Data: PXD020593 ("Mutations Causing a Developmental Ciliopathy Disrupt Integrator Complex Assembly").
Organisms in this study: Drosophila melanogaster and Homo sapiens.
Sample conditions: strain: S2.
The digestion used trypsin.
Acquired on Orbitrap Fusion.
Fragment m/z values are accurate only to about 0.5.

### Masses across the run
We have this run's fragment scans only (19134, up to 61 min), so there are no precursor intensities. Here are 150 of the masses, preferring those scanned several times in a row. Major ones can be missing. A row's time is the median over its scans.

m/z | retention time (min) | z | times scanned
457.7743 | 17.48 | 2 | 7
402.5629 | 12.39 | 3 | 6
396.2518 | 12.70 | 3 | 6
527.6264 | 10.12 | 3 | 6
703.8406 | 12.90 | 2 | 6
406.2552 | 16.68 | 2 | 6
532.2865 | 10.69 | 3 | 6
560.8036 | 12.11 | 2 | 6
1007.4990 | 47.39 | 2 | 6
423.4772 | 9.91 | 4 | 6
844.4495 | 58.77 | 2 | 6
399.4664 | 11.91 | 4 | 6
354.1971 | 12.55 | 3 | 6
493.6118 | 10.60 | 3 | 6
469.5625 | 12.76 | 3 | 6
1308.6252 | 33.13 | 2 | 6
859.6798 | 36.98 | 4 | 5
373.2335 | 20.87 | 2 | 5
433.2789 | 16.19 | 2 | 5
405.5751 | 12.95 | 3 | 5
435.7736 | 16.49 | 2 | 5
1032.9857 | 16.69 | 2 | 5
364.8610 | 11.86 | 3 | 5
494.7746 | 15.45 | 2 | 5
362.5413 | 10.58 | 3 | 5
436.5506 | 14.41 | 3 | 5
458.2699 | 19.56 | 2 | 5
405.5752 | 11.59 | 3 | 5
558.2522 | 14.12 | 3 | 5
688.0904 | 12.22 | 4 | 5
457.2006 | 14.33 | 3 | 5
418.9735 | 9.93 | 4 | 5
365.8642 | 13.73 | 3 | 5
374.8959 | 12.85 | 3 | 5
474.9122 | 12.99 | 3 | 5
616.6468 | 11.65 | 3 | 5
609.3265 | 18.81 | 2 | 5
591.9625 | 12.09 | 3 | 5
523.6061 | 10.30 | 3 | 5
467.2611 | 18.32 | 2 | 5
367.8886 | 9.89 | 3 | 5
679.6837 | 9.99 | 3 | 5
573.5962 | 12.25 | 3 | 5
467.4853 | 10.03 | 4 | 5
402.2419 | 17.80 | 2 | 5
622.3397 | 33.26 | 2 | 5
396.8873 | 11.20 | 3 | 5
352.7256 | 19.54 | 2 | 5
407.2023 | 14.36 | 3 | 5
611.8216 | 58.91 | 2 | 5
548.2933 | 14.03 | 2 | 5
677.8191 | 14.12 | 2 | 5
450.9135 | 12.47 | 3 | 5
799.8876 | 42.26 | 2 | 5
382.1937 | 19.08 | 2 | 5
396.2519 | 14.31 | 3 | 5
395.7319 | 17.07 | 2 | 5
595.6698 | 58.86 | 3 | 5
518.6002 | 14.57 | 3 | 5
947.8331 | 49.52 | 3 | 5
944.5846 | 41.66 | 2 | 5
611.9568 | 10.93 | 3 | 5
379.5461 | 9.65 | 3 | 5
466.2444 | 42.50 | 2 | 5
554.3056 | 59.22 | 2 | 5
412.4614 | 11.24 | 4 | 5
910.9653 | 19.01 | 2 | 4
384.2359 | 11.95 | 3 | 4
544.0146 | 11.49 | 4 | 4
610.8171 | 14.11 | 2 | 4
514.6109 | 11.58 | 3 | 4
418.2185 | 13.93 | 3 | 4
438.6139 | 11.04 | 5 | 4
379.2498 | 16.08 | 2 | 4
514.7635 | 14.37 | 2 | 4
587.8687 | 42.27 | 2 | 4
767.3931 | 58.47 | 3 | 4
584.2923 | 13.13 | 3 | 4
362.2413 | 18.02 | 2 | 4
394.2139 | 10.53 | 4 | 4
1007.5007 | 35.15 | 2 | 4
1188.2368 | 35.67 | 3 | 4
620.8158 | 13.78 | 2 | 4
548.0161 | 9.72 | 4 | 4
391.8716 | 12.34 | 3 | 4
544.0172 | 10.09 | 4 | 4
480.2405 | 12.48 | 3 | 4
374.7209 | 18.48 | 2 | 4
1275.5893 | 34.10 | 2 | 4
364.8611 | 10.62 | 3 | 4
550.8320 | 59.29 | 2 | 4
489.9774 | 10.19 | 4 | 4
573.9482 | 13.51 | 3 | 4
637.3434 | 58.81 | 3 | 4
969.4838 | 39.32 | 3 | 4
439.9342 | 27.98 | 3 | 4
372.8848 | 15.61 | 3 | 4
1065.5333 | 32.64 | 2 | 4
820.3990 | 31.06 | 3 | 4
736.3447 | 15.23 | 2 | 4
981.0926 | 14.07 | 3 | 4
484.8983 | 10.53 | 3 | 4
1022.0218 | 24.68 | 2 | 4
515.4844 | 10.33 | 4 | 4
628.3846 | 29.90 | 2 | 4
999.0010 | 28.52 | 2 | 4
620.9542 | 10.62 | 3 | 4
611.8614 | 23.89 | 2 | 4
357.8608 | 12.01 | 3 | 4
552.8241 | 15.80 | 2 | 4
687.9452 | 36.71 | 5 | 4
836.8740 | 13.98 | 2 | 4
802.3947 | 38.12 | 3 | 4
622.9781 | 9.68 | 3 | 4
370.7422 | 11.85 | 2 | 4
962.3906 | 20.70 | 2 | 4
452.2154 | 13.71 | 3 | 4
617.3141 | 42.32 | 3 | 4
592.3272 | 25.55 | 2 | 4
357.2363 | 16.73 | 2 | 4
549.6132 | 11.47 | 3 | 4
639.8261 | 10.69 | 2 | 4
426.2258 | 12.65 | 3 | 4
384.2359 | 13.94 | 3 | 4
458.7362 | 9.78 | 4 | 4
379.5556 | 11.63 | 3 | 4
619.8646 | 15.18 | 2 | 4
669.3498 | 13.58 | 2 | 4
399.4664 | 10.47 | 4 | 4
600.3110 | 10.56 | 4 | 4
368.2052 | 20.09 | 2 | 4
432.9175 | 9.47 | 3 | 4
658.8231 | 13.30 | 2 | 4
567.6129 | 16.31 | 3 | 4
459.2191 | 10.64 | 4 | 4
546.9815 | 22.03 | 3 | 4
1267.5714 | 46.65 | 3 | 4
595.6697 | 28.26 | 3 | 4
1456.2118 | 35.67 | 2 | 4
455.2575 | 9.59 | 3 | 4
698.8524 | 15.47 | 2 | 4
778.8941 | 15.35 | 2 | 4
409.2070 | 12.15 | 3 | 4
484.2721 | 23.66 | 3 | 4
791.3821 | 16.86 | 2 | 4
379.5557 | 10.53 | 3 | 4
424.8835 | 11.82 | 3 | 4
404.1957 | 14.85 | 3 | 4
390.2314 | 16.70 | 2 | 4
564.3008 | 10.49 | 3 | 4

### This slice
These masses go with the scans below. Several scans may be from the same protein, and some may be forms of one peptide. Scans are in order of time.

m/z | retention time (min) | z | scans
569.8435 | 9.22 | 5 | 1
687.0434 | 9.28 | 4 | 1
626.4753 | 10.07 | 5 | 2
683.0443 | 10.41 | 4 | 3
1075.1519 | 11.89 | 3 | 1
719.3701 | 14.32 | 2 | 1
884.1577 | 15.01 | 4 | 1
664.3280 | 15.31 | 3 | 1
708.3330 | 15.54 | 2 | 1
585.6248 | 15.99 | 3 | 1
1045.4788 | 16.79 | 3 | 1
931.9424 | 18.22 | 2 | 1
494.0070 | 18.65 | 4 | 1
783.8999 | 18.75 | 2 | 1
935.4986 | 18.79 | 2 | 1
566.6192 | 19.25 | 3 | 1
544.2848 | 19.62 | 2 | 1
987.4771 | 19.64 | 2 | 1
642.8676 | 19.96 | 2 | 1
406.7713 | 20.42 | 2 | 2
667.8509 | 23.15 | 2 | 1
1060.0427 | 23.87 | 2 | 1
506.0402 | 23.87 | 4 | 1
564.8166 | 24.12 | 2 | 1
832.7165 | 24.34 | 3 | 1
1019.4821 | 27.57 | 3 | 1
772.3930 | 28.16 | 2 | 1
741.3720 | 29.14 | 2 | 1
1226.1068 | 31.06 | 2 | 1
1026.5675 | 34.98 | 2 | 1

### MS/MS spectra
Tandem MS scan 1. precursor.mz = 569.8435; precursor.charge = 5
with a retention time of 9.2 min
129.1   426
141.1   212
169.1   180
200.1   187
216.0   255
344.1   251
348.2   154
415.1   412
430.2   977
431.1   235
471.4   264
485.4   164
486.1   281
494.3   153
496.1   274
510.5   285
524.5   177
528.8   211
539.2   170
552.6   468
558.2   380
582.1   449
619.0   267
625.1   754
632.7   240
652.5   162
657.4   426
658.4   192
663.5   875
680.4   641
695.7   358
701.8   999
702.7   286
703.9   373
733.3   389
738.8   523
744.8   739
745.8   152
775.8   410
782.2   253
Ion assignments: 430.2 y4; 558.2 y5 +K; 348.2 y6(2+) +H; 485.4 y8(2+) +NC(+57.02); 496.1 y12(3+); 539.2 y13(3+) +E; 582.1 y14(3+) +E; 625.1 y15(3+) +E; 701.8 y17(3+) +DD; 744.8 y18(3+) +E; 216.0 b2 +SQ; 344.1 b3 +Q; 415.1 b4 +A; 486.1 b5 +A; 663.5 y16(3+) or y11(2+); 431.1 y4 M+1
Peptide call: SQQAAQEDDEEEC(+57.02)RAENC(+57.02)HKPTGR, probability 99%

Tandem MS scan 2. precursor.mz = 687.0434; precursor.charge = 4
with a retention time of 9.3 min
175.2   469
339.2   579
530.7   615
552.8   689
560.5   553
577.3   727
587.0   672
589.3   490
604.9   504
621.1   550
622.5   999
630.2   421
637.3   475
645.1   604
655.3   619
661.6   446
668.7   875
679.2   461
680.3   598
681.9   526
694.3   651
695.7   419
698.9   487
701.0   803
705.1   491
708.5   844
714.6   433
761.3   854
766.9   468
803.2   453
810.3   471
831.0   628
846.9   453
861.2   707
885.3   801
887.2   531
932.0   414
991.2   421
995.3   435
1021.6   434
Ion assignments: 175.2 y1 +R; 668.7 y12(2+)
Peptide call: NASNQM(+15.99)HVHDTASNDSNSNTNSIDR, probability 90%

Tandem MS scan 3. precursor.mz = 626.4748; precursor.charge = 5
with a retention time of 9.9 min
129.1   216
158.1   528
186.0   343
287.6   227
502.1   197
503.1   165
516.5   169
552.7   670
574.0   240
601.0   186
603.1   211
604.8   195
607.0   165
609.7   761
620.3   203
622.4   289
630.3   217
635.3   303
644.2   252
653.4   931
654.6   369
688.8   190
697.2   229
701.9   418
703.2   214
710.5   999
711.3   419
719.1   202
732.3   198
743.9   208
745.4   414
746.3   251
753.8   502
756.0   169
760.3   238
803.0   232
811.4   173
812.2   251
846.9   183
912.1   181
Ion assignments: 287.6 y4(2+); 552.7 y9(2+); 653.4 y11(2+) +SN; 710.5 y12(2+) +N; 811.4 y14(2+) +DS; 912.1 y16(2+) +SN; 186.0 b2 +NA; 697.2 b13(2+); 812.2 b15(2+) +ND; 745.4 b14-H2O(2+); 158.1 a2
Peptide call: NASNQMHVHDTASNDSNSNTNSIDRENR, probability 90%

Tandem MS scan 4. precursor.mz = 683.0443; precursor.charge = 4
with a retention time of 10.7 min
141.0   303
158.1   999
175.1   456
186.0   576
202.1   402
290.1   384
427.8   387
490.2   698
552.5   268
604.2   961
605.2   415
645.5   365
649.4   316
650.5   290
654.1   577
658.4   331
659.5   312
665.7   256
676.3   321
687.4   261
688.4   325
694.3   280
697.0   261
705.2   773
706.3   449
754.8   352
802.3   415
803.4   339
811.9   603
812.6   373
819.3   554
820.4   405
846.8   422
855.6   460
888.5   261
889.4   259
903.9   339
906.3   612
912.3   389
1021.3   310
Relative to scan 3, this peptide measures about 399.19 Da lighter. Recurring here: scan 3's b2, b13(2+) and b15(2+).
Ion assignments: 175.1 y1 +R; 290.1 y2 +D; 202.1 y3(2+) +I; 490.2 y4 +S; 604.2 y5 +N; 705.2 y6 +T; 819.3 y7 +N; 906.3 y8 +S; 186.0 b2 +NA; 654.1 b12(2+); 697.0 b13(2+) +S; 754.8 b14(2+) +N; 811.9 b15(2+) +D; 912.3 b17(2+) +SN; 687.4 y6-H2O; 888.5 y8-H2O; 158.1 a2; 855.6 b16(2+) or y16(2+); 605.2 y5 M+1; 706.3 y6 M+1
Peptide call: NASNQMHVHDTASNDSNSNTNSIDR, probability 99%

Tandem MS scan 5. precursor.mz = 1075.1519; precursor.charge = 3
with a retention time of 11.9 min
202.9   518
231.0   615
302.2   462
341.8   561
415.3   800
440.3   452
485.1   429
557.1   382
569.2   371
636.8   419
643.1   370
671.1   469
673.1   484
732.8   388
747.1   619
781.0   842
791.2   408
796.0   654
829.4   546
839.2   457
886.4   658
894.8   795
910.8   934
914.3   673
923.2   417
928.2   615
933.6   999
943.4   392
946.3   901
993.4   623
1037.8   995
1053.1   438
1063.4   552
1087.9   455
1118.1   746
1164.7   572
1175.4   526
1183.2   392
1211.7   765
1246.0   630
Ion assignments: 671.1 y6; 829.4 y8 +GT; 415.3 y8(2+); 839.2 y19(2+); 910.8 y21(2+) +GS; 1118.1 y27(2+); 1175.4 y28(2+) +N; 1246.0 y30(2+) +AA; 231.0 b2 +TE; 302.2 b3 +A; 202.9 a2
Peptide call: TEADNTTAANSGGGGVGSGTSSGGGASAN(+0.98)GTATPARR, probability 80%

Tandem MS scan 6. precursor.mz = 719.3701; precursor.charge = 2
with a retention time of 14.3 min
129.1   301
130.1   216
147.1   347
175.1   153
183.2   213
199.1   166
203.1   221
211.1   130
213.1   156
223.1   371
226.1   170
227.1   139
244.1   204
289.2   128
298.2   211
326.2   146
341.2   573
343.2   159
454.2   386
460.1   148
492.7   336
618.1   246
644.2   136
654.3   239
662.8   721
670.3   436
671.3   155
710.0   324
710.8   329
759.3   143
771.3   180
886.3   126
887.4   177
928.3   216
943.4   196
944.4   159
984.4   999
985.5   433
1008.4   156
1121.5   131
Ion assignments: 147.1 y1 +K; 289.2 y3 +AA; 644.2 y6 +QVQ; 759.3 y7 +D; 887.4 y8 +Q; 984.4 y9 +P; 492.7 y9(2+); 662.8 y12(2+) +PDQ; 211.1 b2 +LP; 326.2 b3 +D; 454.2 b4 +Q; 129.1 y1-H2O; 183.2 a2; 298.2 a3; 1121.5 a10; 710.0 precursor-H2O(2+); 985.5 y9 M+1
Peptide call: LPDQPQDQVQAAK, probability 99%

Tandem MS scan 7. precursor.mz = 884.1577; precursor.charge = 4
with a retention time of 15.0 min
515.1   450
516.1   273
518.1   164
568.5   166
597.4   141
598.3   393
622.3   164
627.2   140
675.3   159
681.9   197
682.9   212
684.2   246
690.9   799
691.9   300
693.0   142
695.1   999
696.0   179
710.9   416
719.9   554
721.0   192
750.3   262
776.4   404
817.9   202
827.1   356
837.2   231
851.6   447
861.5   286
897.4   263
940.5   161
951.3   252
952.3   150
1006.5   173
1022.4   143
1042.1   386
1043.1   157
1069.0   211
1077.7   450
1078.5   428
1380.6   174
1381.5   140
Ion assignments: 622.3 y6; 750.3 y8 +GA; 837.2 y9 +S; 951.3 y10 +N; 1022.4 y11 +A; 1380.6 y15; 690.9 y15(2+); 515.1 b4; 684.2 b14(2+); 719.9 b15(2+) +A; 776.4 b16(2+) +I; 827.1 b17(2+) +T; 1006.5 b21(2+); 1042.1 b22(2+) +A; 695.1 b22(3+); 1077.7 b23(2+) +A; 940.5 b20-H2O(2+); 675.3 y7-H2O or b14-H2O(2+); 952.3 y10 M+1; 1381.5 y15 M+1
Peptide call: ENRDPGHSGTSAASAITSASNAAPSSSANSGASTSATR, probability 90%

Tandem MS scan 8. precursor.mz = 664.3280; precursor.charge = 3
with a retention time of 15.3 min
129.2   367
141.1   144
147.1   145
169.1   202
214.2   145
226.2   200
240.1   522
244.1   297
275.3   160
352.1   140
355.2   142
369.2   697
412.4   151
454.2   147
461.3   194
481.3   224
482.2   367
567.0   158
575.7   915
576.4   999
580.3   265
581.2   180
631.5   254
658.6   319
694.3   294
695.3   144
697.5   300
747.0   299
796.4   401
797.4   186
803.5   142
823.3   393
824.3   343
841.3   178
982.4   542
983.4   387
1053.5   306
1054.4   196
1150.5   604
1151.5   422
Ion assignments: 147.1 y1 +K; 275.3 y2 +K; 461.3 y4 +SV; 576.4 y5 +D; 796.4 y7 +GY; 982.4 y9 +GE; 1053.5 y10 +A; 352.1 y10(3+); 1150.5 y11 +P; 575.7 y11(2+); 697.5 y13(2+) +NE; 747.0 y14(2+) +V; 803.5 y15(2+) +L; 841.3 b7; 567.0 y11-H2O(2+); 631.5 y12-H2O(2+); 481.3 b4-H2O; 580.3 b5-H2O; 694.3 b6-H2O; 823.3 b7-H2O; 658.6 precursor-H2O(3+); 797.4 y7 M+1; 983.4 y9 M+1; 1054.4 y10 M+1; 1151.5 y11 M+1
Peptide call: QQELVNEPAGEGYDSVKK, probability 99%

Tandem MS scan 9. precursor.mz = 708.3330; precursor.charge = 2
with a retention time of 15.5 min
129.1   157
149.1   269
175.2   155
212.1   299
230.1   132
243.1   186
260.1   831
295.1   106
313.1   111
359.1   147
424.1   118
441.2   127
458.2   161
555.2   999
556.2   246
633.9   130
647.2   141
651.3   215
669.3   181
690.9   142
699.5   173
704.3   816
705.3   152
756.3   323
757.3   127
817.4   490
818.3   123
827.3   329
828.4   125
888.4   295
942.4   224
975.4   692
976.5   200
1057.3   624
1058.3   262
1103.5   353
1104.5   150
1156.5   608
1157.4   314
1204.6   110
Ion assignments: 175.2 y1 +R; 458.2 y4 +PSV; 555.2 y5 +P; 669.3 y6 +N; 756.3 y7 +S; 827.3 y8 +A; 942.4 y9 +D; 1057.3 y10 +D; 1156.5 y11 +V; 260.1 b2 +MQ; 359.1 b3 +V; 441.2 y4-NH3; 651.3 y6-H2O; 633.9 y12-H2O(2+); 243.1 b2-NH3; 699.5 precursor-H2O(2+); 556.2 y5 M+1; 757.3 y7 M+1; 828.4 y8 M+1; 1058.3 y10 M+1; 1157.4 y11 M+1
Peptide call: MQVDDASNPPSVR, probability 99%

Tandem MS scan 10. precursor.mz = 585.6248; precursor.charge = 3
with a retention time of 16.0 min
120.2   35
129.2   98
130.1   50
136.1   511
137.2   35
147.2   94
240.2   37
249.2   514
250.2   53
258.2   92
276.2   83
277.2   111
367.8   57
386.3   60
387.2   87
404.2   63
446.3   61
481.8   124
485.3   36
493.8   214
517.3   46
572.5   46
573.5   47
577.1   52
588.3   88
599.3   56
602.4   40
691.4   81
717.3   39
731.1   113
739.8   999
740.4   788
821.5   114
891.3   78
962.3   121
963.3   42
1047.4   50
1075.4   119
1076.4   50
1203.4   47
Ion assignments: 147.2 y1 +K; 276.2 y2 +E; 404.2 y3 +Q; 517.3 y4 +I; 588.3 y5 +A; 717.3 y6 +E; 691.4 y11(2+); 739.8 y12(2+) +P; 493.8 y12(3+); 821.5 y13(2+) +Y; 277.2 b2 +IY; 129.2 y1-H2O; 258.2 y2-H2O; 386.3 y3-H2O; 387.2 y3-NH3; 731.1 y12-H2O(2+); 249.2 a2; 136.1 immonium Y
Peptide call: IYPSREEYEAIQEK, probability 99%

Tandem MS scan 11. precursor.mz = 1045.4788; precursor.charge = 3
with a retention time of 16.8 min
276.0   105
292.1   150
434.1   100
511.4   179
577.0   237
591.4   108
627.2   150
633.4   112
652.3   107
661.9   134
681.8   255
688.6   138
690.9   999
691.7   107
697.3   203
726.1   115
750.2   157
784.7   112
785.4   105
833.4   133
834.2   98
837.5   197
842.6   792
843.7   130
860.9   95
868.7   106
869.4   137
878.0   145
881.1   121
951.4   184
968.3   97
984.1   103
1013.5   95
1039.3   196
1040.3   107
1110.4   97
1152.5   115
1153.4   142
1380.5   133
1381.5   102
Relative to scan 7, this peptide measures about 399.19 Da lighter. The peaks in common include scan 7's y9, y10, y15 and y15(2+). Shifted by that mass, divided by the ion's charge: scan 7's b16(2+) to 577.0 (b13(2+) here), b17(2+) to 627.2 (b14(2+) here), b22(2+) to 842.6 (b19(2+) here), b23(2+) to 878.0 (b20(2+) here).
Ion assignments: 434.1 y4; 837.5 y9; 951.4 y10 +N; 1380.5 y15; 690.9 y15(2+); 652.3 b7; 968.3 b11; 1039.3 b12 +A; 1152.5 b13 +I; 577.0 b13(2+); 627.2 b14(2+) +T; 842.6 b19(2+); 878.0 b20(2+) +A; 1013.5 b23(2+) +PSS; 833.4 b19-H2O(2+); 276.0 y2 or b6(2+); 750.2 y8 or b17(2+); 869.4 b20-NH3(2+) or b20-H2O(2+); 1040.3 b12 M+1; 1381.5 y15 M+1
Peptide call: DPGHSGTSAASAITSASNAAPSSSANSGASTSATR, probability 90%

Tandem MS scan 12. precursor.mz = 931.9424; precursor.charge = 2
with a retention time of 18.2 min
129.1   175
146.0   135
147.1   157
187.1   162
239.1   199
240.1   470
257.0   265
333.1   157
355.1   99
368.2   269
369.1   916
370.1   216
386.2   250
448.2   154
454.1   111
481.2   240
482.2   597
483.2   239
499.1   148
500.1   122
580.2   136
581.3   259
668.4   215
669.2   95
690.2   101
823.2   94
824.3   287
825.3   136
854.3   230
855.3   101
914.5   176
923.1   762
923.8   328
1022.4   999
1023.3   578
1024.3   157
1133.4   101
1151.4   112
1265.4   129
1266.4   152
Against scan 8, the neutral mass is about 128.09 Da lighter. Shared peaks include that scan's y1. Moved by the same mass: scan 8's y4 to 333.1 (y3 here), y5 to 448.2 (y4 here), y7 to 668.4 (y6 here), y9 to 854.3 (y8 here), y11 to 1022.4 (y10 here).
Ion assignments: 147.1 y1 +K; 333.1 y3 +SV; 448.2 y4 +D; 668.4 y6 +GY; 854.3 y8 +GE; 1022.4 y10 +PA; 1151.4 y11 +E; 1265.4 y12 +N; 257.0 b2 +QQ; 386.2 b3 +E; 499.1 b4 +L; 129.1 y1-H2O; 1133.4 y11-H2O; 239.1 b2-H2O; 240.1 b2-NH3; 368.2 b3-H2O; 369.1 b3-NH3; 481.2 b4-H2O; 482.2 b4-NH3; 580.2 b5-H2O; 581.3 b5-NH3; 823.2 b7-H2O; 824.3 b7-NH3; 923.1 precursor-H2O(2+); 923.8 precursor-NH3(2+); 370.1 b3-NH3 M+1; 483.2 b4-NH3 M+1; 669.2 y6 M+1; 825.3 b7-NH3 M+1; 855.3 y8 M+1; 1023.3 y10 M+1
Peptide call: QQELVNEPAGEGYDSVK, probability 99%

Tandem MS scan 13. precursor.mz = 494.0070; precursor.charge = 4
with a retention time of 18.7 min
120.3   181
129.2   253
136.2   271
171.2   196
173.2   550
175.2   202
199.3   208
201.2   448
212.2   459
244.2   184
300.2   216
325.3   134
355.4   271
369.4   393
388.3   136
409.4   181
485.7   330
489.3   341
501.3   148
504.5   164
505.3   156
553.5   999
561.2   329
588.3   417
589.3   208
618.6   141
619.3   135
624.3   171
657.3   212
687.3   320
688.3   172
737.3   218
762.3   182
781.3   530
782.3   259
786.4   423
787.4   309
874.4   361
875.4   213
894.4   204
Ion assignments: 175.2 y1 +R; 561.2 y5; 781.3 y7 +GY; 894.4 y8 +I; 553.5 y10(2+) +PN; 618.6 y11(2+) +M; 624.3 b5; 737.3 b6 +L; 369.4 y10(3+) or b6(2+); 136.2 immonium Y; 782.3 y7 M+1
Peptide call: FKGQYLMPNIGYGSNKR, probability 99%

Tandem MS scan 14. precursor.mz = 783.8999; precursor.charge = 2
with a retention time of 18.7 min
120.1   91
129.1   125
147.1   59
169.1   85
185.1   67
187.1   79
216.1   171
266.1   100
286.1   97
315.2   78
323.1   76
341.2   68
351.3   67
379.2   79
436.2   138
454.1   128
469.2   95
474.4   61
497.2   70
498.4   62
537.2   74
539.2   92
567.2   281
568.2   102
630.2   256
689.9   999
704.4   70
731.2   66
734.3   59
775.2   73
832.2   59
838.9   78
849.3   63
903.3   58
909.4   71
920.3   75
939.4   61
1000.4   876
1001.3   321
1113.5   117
Ion assignments: 147.1 y1 +K; 630.2 y6; 731.2 y7 +T; 832.2 y8 +T; 903.3 y9 +A; 1000.4 y10 +P; 1113.5 y11 +L; 689.9 y14(2+) +PPA; 286.1 b3 +MGP; 454.1 b5 +PA; 567.2 b6 +L; 129.1 y1-H2O; 436.2 b5-H2O; 539.2 a6; 909.4 a10; 568.2 b6 M+1; 1001.3 y10 M+1
Peptide call: MGPPALPATTPSQGNK, probability 99%

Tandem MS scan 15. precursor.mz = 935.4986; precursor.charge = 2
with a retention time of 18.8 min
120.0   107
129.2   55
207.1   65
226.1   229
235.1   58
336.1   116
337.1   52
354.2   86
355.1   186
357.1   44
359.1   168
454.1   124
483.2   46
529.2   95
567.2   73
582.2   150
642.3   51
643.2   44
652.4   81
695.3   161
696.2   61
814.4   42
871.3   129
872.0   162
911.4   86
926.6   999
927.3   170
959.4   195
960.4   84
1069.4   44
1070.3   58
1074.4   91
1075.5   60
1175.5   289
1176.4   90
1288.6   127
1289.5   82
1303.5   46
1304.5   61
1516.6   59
Ion assignments: 359.1 y3 +SPR; 529.2 y5 +AV; 642.3 y6 +I; 959.4 y9 +STE; 1074.4 y10 +D; 1175.5 y11 +T; 1288.6 y12 +I; 1516.6 y14 +EV; 871.3 y16(2+) +PQ; 226.1 b2 +KP; 354.2 b3 +Q; 483.2 b4 +E; 582.2 b5 +V; 695.3 b6 +I; 911.4 b8 +TD; 336.1 b3-H2O; 926.6 precursor-H2O(2+); 927.3 precursor-NH3(2+); 696.2 b6 M+1; 960.4 y9 M+1; 1075.5 y10 M+1; 1176.4 y11 M+1; 1289.5 y12 M+1
Peptide call: KPQEVITDSTEIAVSPR, probability 99%

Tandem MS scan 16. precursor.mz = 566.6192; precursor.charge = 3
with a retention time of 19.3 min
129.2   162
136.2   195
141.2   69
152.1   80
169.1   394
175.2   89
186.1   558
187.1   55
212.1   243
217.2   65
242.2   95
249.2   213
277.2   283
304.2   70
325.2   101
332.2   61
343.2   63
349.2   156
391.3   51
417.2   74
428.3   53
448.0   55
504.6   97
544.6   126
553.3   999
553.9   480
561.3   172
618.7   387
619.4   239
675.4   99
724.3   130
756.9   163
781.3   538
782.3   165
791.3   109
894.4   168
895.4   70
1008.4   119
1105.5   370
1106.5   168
Compared with scan 13, this peptide measures about 275.16 Da lighter. The peaks in common include that scan's y5, y7, y8, y10(2+) and y11(2+). Moved by the same mass: scan 13's b5 to 349.2 (b3 here).
Ion assignments: 152.1 y2(2+) +KR; 417.2 y3 +N; 561.3 y5 +GS; 724.3 y6 +Y; 781.3 y7 +G; 391.3 y7(2+); 894.4 y8 +I; 448.0 y8(2+); 1008.4 y9 +N; 504.6 y9(2+); 1105.5 y10 +P; 553.3 y10(2+); 618.7 y11(2+) +M; 675.4 y12(2+) +L; 756.9 y13(2+) +Y; 186.1 b2 +GQ; 349.2 b3 +Y; 332.2 b3-NH3; 175.2 y1 or b3(2+); 136.2 immonium Y; 782.3 y7 M+1; 895.4 y8 M+1; 1106.5 y10 M+1
Peptide call: GQYLMPNIGYGSNKR, probability 99%

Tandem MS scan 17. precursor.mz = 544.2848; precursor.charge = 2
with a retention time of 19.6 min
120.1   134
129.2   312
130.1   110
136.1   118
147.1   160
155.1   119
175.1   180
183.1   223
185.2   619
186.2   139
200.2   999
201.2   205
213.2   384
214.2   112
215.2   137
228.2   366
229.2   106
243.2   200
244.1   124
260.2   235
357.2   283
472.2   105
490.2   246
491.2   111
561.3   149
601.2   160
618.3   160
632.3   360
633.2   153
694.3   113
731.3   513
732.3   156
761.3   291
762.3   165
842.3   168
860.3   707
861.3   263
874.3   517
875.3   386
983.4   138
Ion assignments: 147.1 y1 +K; 260.2 y2 +L; 490.2 y4 +DD; 618.3 y5 +Q; 731.3 y6 +L; 860.3 y7 +E; 228.2 b2 +NL; 357.2 b3 +E; 129.2 y1-H2O; 243.2 y2-NH3; 472.2 y4-H2O; 601.2 y5-NH3; 200.2 a2; 732.3 y6 M+1; 861.3 y7 M+1
Peptide call: NLELQDDLK, probability 99%

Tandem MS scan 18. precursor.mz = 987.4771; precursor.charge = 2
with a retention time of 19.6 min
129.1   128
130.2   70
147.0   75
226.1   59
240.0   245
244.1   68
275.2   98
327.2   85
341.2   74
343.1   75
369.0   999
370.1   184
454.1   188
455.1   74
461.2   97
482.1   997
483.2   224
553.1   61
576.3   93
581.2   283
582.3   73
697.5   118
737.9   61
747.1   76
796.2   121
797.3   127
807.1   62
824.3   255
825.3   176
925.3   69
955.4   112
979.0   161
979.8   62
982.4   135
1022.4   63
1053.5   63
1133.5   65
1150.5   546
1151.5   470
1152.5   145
Against scan 8, this peptide measures about 17.02 Da lighter. Recurring here: scan 8's y1, y2, y4, y5, y9, y10, y11 and y13(2+). Shifted by that mass: that scan's b7 to 824.3.
Ion assignments: 147.0 y1 +K; 275.2 y2 +K; 461.2 y4 +SV; 576.3 y5 +D; 925.3 y8 +EGY; 982.4 y9 +G; 1053.5 y10 +A; 1150.5 y11 +P; 697.5 y13(2+) +NE; 240.0 b2 +(-17.03)-QQ; 369.0 b3 +E; 482.1 b4 +L; 581.2 b5 +V; 824.3 b7 +NE; 1133.5 y11-NH3; 737.9 y14-H2O(2+); 807.1 b7-NH3; 454.1 a4; 553.1 a5; 796.2 y7 or a7; 370.1 b3 M+1; 483.2 b4 M+1; 582.3 b5 M+1; 1151.5 y11 M+1
Peptide call: (-17.03)-QQELVNEPAGEGYDSVKK, probability 99%

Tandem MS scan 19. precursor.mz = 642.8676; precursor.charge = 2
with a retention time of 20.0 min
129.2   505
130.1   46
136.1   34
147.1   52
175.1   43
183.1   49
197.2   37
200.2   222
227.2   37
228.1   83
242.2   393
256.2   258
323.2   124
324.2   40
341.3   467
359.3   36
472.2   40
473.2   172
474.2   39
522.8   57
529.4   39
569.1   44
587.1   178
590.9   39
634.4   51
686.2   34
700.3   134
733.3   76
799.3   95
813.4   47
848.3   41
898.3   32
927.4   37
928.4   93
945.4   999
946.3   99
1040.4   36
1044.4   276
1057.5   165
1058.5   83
Ion assignments: 175.1 y1 +R; 473.2 y4 +GLK; 700.3 y6 +NI; 813.4 y7 +L; 928.4 y8 +D; 1057.5 y9 +E; 529.4 y9(2+); 228.1 b2 +NI; 472.2 b4 +ED; 1040.4 y9-NH3; 474.2 y4 M+1; 1058.5 y9 M+1
Peptide call: NIEDLNIGLKR, probability 99%

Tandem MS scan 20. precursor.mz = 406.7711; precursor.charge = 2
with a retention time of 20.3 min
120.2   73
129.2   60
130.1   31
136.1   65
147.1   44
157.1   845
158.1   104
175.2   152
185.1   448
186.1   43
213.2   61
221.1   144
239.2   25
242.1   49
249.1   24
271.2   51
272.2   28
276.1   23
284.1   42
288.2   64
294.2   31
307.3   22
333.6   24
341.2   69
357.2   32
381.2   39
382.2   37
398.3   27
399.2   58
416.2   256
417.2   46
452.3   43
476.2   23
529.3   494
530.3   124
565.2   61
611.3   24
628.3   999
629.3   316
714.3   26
Ion assignments: 175.2 y1 +R; 288.2 y2 +L; 416.2 y3 +Q; 529.3 y4 +I; 628.3 y5 +V; 185.1 b2 +AI; 284.1 b3 +V; 271.2 y2-NH3; 399.2 y3-NH3; 611.3 y5-NH3; 157.1 a2; 417.2 y3 M+1; 530.3 y4 M+1; 629.3 y5 M+1
Peptide call: AIVIQLR, probability 98%

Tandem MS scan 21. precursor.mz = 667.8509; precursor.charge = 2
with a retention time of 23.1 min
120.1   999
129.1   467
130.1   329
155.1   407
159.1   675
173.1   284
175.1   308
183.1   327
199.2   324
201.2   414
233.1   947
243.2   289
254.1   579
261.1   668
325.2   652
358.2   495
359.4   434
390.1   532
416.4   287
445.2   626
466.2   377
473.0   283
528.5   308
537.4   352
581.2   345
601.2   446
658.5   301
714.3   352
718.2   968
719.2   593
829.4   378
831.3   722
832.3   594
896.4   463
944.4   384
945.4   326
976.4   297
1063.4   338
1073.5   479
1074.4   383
Ion assignments: 261.1 y2 +NK; 358.2 y3 +P; 445.2 y4 +S; 601.2 y6 +GV; 714.3 y7 +L; 829.4 y8 +D; 976.4 y9 +F; 1063.4 y10 +S; 201.2 b2 +LS; 129.1 y1-H2O; 243.2 y2-H2O; 183.1 b2-H2O; 254.1 b3-H2O; 173.1 a2; 120.1 immonium F
Peptide call: LSASFDLGVSPNK, probability 99%

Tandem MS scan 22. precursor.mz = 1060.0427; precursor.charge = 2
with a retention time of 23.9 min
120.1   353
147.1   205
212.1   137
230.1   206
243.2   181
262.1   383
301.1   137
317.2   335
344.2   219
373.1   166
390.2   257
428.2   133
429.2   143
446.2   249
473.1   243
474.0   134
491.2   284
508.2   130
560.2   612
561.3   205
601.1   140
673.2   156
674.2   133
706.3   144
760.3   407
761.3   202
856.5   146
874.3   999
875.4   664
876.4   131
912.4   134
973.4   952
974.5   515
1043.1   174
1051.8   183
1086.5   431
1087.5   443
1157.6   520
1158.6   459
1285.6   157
Ion assignments: 147.1 y1 +K; 317.2 y3 +GI; 446.2 y4 +E; 560.2 y5 +N; 673.2 y6 +I; 760.3 y7 +S; 874.3 y8 +N; 973.4 y9 +V; 1086.5 y10 +L; 1157.6 y11 +A; 1285.6 y12 +Q; 262.1 b2 +FN; 390.2 b3 +Q; 491.2 b4 +T; 706.3 b6 +QS; 243.2 y2-NH3; 428.2 y4-H2O; 429.2 y4-NH3; 373.1 b3-NH3; 473.1 b4-H2O; 601.1 b5-H2O; 856.5 y16-H2O(2+) or y8-H2O; 1051.8 precursor-NH3(2+); 561.3 y5 M+1; 761.3 y7 M+1; 875.4 y8 M+1; 974.5 y9 M+1; 1158.6 y11 M+1
Peptide call: FNQTQSQQALVNSINEGIK, probability 99%

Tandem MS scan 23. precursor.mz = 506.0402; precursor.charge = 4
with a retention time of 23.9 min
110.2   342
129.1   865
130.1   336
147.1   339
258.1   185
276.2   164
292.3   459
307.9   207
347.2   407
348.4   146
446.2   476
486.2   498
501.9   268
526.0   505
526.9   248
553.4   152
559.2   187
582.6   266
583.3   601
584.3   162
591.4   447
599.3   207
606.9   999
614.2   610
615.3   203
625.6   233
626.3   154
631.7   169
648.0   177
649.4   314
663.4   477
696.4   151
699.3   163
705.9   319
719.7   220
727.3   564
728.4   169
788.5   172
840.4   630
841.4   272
Ion assignments: 147.1 y1 +K; 276.2 y2 +E; 347.2 y3 +A; 446.2 y4 +V; 583.3 y5 +H; 292.3 y5(2+); 696.4 y6 +I; 591.4 y10(2+); 648.0 y11(2+) +L; 486.2 b4; 614.2 b5 +Q; 307.9 b5(2+); 727.3 b6 +L; 840.4 b7 +L; 606.9 b10(2+) +KED; 663.4 b11(2+) +I; 719.7 b12(2+) +I; 788.5 b13(2+) +H; 526.0 b13(3+); 559.2 b14(3+) +V; 129.1 y1-H2O; 258.1 y2-H2O; 501.9 precursor-H2O(4+); 110.2 immonium H; 584.3 y5 M+1; 615.3 b5 M+1; 728.4 b6 M+1; 841.4 b7 M+1
Peptide call: SRIEQLLKEDIIHVAEK, probability 99%

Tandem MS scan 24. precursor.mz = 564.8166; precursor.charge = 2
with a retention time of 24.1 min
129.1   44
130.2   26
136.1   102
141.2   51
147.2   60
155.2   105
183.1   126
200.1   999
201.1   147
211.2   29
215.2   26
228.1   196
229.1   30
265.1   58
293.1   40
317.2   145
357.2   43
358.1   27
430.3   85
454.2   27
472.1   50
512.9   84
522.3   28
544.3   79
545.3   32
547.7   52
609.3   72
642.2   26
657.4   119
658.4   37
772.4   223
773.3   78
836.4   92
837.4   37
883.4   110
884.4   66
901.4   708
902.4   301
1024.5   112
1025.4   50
Relative to scan 19, the neutral mass is about 156.10 Da lighter. The peaks in common include that scan's b2 and b4. Moved by the same mass: scan 19's y4 to 317.2 (y3 here), y6 to 544.3 (y5 here), y7 to 657.4 (y6 here), y8 to 772.4 (y7 here), y9 to 901.4 (y8 here).
Ion assignments: 147.2 y1 +K; 317.2 y3 +GL; 430.3 y4 +I; 544.3 y5 +N; 657.4 y6 +L; 772.4 y7 +D; 901.4 y8 +E; 228.1 b2 +NI; 357.2 b3 +E; 472.1 b4 +D; 129.1 y1-H2O; 883.4 y8-H2O; 211.2 b2-NH3; 454.2 b4-H2O; 200.1 a2; 545.3 y5 M+1; 658.4 y6 M+1; 773.3 y7 M+1; 902.4 y8 M+1
Peptide call: NIEDLNIGLK, probability 99%

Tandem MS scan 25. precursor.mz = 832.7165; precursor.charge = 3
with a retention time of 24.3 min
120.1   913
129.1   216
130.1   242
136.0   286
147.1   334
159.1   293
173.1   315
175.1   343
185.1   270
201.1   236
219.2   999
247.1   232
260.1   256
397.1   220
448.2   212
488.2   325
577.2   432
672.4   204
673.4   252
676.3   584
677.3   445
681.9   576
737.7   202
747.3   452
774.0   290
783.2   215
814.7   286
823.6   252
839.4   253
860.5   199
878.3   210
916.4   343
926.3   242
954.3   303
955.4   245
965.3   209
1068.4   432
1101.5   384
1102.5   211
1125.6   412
Ion assignments: 147.1 y1 +K; 676.3 y6; 747.3 y7 +A; 878.3 y8 +M; 965.3 y9 +S; 681.9 y13(2+); 201.1 b2 +SL; 954.3 b19(2+); 129.1 y1-H2O; 130.1 y1-NH3; 173.1 a2; 860.5 y8-H2O or y16(2+)
Peptide call: SLNDTASSLNMPANDSMASLQNSK, probability 90%

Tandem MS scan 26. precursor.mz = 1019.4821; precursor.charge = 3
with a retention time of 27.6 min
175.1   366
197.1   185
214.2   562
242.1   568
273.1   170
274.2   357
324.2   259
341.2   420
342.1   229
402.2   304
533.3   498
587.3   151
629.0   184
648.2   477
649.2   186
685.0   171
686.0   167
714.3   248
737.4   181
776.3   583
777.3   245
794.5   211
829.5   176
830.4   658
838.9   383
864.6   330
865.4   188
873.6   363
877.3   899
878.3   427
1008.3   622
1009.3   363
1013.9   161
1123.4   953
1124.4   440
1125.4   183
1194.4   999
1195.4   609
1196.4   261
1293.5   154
Ion assignments: 175.1 y1 +R; 274.2 y2 +V; 402.2 y3 +Q; 533.3 y4 +M; 648.2 y5 +D; 776.3 y6 +Q; 877.3 y7 +T; 1008.3 y8 +M; 1123.4 y9 +D; 1194.4 y10 +A; 1293.5 y11 +V; 242.1 b2 +QL; 341.2 b3 +V; 838.9 b15(2+); 324.2 b3-NH3; 714.3 b6-NH3; 737.4 b13-H2O(2+); 794.5 b14-H2O(2+); 873.6 b16-H2O(2+); 214.2 a2; 649.2 y5 M+1; 777.3 y6 M+1; 878.3 y7 M+1; 1009.3 y8 M+1; 1124.4 y9 M+1; 1195.4 y10 M+1
Peptide call: QLVENFDKDTTLSNASVADMTQDMQVR, probability 99%

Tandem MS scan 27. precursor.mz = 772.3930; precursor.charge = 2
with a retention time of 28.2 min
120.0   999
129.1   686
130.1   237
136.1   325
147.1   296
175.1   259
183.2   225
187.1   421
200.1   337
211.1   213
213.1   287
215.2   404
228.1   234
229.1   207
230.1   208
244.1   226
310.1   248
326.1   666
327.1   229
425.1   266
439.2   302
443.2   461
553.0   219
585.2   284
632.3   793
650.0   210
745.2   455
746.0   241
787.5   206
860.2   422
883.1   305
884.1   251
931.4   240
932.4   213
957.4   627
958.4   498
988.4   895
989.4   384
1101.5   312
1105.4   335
Ion assignments: 175.1 y1 +R; 632.3 y5; 745.2 y6 +L; 860.2 y7 +D; 931.4 y8 +A; 988.4 y9 +G; 1101.5 y10 +L; 215.2 b2 +LT; 443.2 b4 +LD; 310.1 b3-H2O; 425.1 b4-H2O; 187.1 a2; 585.2 a6; 746.0 y6 M+1; 989.4 y9 M+1
Peptide call: LTLDLGADLPEAC(+57.02)R, probability 99%

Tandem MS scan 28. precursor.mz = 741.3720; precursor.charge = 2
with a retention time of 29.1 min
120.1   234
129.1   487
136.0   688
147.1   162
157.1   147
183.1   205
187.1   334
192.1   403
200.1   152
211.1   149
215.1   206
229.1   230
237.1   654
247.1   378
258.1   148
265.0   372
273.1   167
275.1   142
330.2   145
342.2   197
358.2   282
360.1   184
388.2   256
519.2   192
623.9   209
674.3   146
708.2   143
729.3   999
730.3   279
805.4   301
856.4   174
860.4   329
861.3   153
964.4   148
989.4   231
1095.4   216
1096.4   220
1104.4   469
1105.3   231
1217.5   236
Ion assignments: 147.1 y1 +K; 275.1 y2 +Q; 388.2 y3 +L; 519.2 y4 +M; 729.3 y6 +PL; 860.4 y7 +M; 989.4 y8 +E; 1104.4 y9 +D; 1217.5 y10 +L; 265.0 b2 +YT; 258.1 y2-NH3; 360.1 b3-H2O; 237.1 a2; 129.1 y1-H2O or y2-H2O(2+); 730.3 y6 M+1; 861.3 y7 M+1; 1105.3 y9 M+1
Peptide call: YTLDEMPLMLQK, probability 99%

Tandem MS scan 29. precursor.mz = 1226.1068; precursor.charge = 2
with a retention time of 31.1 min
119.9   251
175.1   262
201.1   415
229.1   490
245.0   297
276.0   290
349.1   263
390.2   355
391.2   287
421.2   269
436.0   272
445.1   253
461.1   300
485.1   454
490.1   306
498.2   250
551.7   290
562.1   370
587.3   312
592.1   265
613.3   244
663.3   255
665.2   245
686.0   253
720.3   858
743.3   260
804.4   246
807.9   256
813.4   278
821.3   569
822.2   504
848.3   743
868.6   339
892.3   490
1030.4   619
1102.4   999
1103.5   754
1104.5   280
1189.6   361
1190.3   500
Ion assignments: 175.1 y1 +R; 276.0 y2 +T; 390.2 y3 +N; 461.1 y4 +A; 562.1 y5 +T; 720.3 y7 +GT; 821.3 y8 +T; 892.3 y9 +A; 1102.4 y11 +PL; 1189.6 y12 +S; 229.1 b2 +DL; 848.3 b8; 498.2 b5-H2O; 201.1 a2; 663.3 y6 or b6; 119.9 immonium F; 1103.5 y11 M+1
Peptide call: DLLSSFNAVNSGGSPLATGTTANTR, probability 99%

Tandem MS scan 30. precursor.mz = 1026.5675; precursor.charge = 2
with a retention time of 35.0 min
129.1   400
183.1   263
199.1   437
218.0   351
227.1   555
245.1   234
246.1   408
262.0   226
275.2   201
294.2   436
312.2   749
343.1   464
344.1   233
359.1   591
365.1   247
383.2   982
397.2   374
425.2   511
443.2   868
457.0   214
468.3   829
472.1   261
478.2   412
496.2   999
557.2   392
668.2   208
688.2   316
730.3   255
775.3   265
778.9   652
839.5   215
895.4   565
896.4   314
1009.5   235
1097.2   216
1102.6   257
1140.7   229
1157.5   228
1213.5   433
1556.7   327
Ion assignments: 275.2 y3 +AGK; 443.2 y5 +PA; 557.2 y6 +N; 895.4 y9 +PLQ; 1009.5 y10 +N; 1213.5 y12 +GF; 730.3 y14(2+) +FV; 1556.7 y15 +P; 778.9 y15(2+); 312.2 b3 +LPT; 425.2 b4 +L; 496.2 b5 +A; 839.5 b8 +PFV; 1157.5 b11 +GFN; 129.1 y1-H2O; 668.2 y7-NH3; 294.2 b3-H2O; 478.2 b5-H2O; 183.1 a2; 397.2 a4
Peptide call: LPTLAPFVGFNPLQNPAAGK, probability 99%

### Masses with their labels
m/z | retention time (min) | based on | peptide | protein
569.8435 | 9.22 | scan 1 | SQQAAQEDDEEEC(+57.02)RAENC(+57.02)HKPTGR | Kdm5
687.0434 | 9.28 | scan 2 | NASNQM(+15.99)HVHDTASNDSNSNTNSIDR | Sce
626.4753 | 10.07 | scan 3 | NASNQMHVHDTASNDSNSNTNSIDRENR | Sce
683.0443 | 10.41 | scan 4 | NASNQMHVHDTASNDSNSNTNSIDR | Sce
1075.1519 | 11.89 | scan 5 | TEADNTTAANSGGGGVGSGTSSGGGASAN(+0.98)GTATPARR (uncertain) | Kdm5, if the peptide is right
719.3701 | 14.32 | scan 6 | LPDQPQDQVQAAK | Psc
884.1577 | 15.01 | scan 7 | ENRDPGHSGTSAASAITSASNAAPSSSANSGASTSATR | Sce
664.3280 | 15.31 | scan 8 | QQELVNEPAGEGYDSVKK | Mad1
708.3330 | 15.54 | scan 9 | MQVDDASNPPSVR | Sce
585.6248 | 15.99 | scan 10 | IYPSREEYEAIQEK | Sce
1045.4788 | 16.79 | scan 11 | DPGHSGTSAASAITSASNAAPSSSANSGASTSATR | Sce
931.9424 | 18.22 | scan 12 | QQELVNEPAGEGYDSVK | Mad1
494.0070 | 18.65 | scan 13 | FKGQYLMPNIGYGSNKR | RpL32
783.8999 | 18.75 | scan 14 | MGPPALPATTPSQGNK | Psc
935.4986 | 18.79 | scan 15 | KPQEVITDSTEIAVSPR | Sce
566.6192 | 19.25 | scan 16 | GQYLMPNIGYGSNKR | RpL32
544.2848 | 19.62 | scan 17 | NLELQDDLK | Mad1
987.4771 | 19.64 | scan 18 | (-17.03)-QQELVNEPAGEGYDSVKK | Mad1
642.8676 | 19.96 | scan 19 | NIEDLNIGLKR | Mad1
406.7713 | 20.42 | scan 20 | AIVIQLR | Mad1
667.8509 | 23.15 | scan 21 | LSASFDLGVSPNK | Mad1
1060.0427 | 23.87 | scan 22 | FNQTQSQQALVNSINEGIK | Sce
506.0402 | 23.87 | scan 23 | SRIEQLLKEDIIHVAEK | Mad1
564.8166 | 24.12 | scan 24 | NIEDLNIGLK | Mad1
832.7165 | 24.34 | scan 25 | SLNDTASSLNMPANDSMASLQNSK | Mad1
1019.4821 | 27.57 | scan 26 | QLVENFDKDTTLSNASVADMTQDMQVR | Mad1
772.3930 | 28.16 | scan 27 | LTLDLGADLPEAC(+57.02)R | Sce
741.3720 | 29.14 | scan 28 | YTLDEMPLMLQK | Kdm5
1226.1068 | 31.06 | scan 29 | DLLSSFNAVNSGGSPLATGTTANTR | Kdm5
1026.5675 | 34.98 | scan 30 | LPTLAPFVGFNPLQNPAAGK | Psc

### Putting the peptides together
- Scans 1, 28 and 29: 3 peptides of Lysine-specific demethylase 5 (Kdm5, Q9VMJ7). These scans cover residues 404-428, 874-885 and 1744-1767 of its 1838 residues. Scan 5 may belong here too.
- Scans 2, 3, 4, 7, 9, 10, 11, 15, 22 and 27: 9 peptides of E3 ubiquitin-protein ligase RING1 (Sce, Q9VB08). These scans cover residues 22-38, 108-121, 126-144, 190-265 and 375-388 of its 435 residues.
- Scans 6, 14 and 30: 3 peptides of Polycomb group protein Psc (Psc, P35820). These scans cover residues 921-936, 1150-1162 and 1316-1335 of its 1601 residues.
- Scans 8, 12, 17, 18, 19, 20, 21, 23, 24, 25 and 26: 10 peptides of FI09619p (Mad1, Q7KND8). These scans cover residues 32-44, 55-78, 88-94, 129-137, 365-381, 408-418, 442-468 and 497-514 of its 730 residues.
- Scans 13 and 16: 2 peptides of Large ribosomal subunit protein eL32 (RpL32, P04359). These scans cover residues 48-64 of its 134 residues.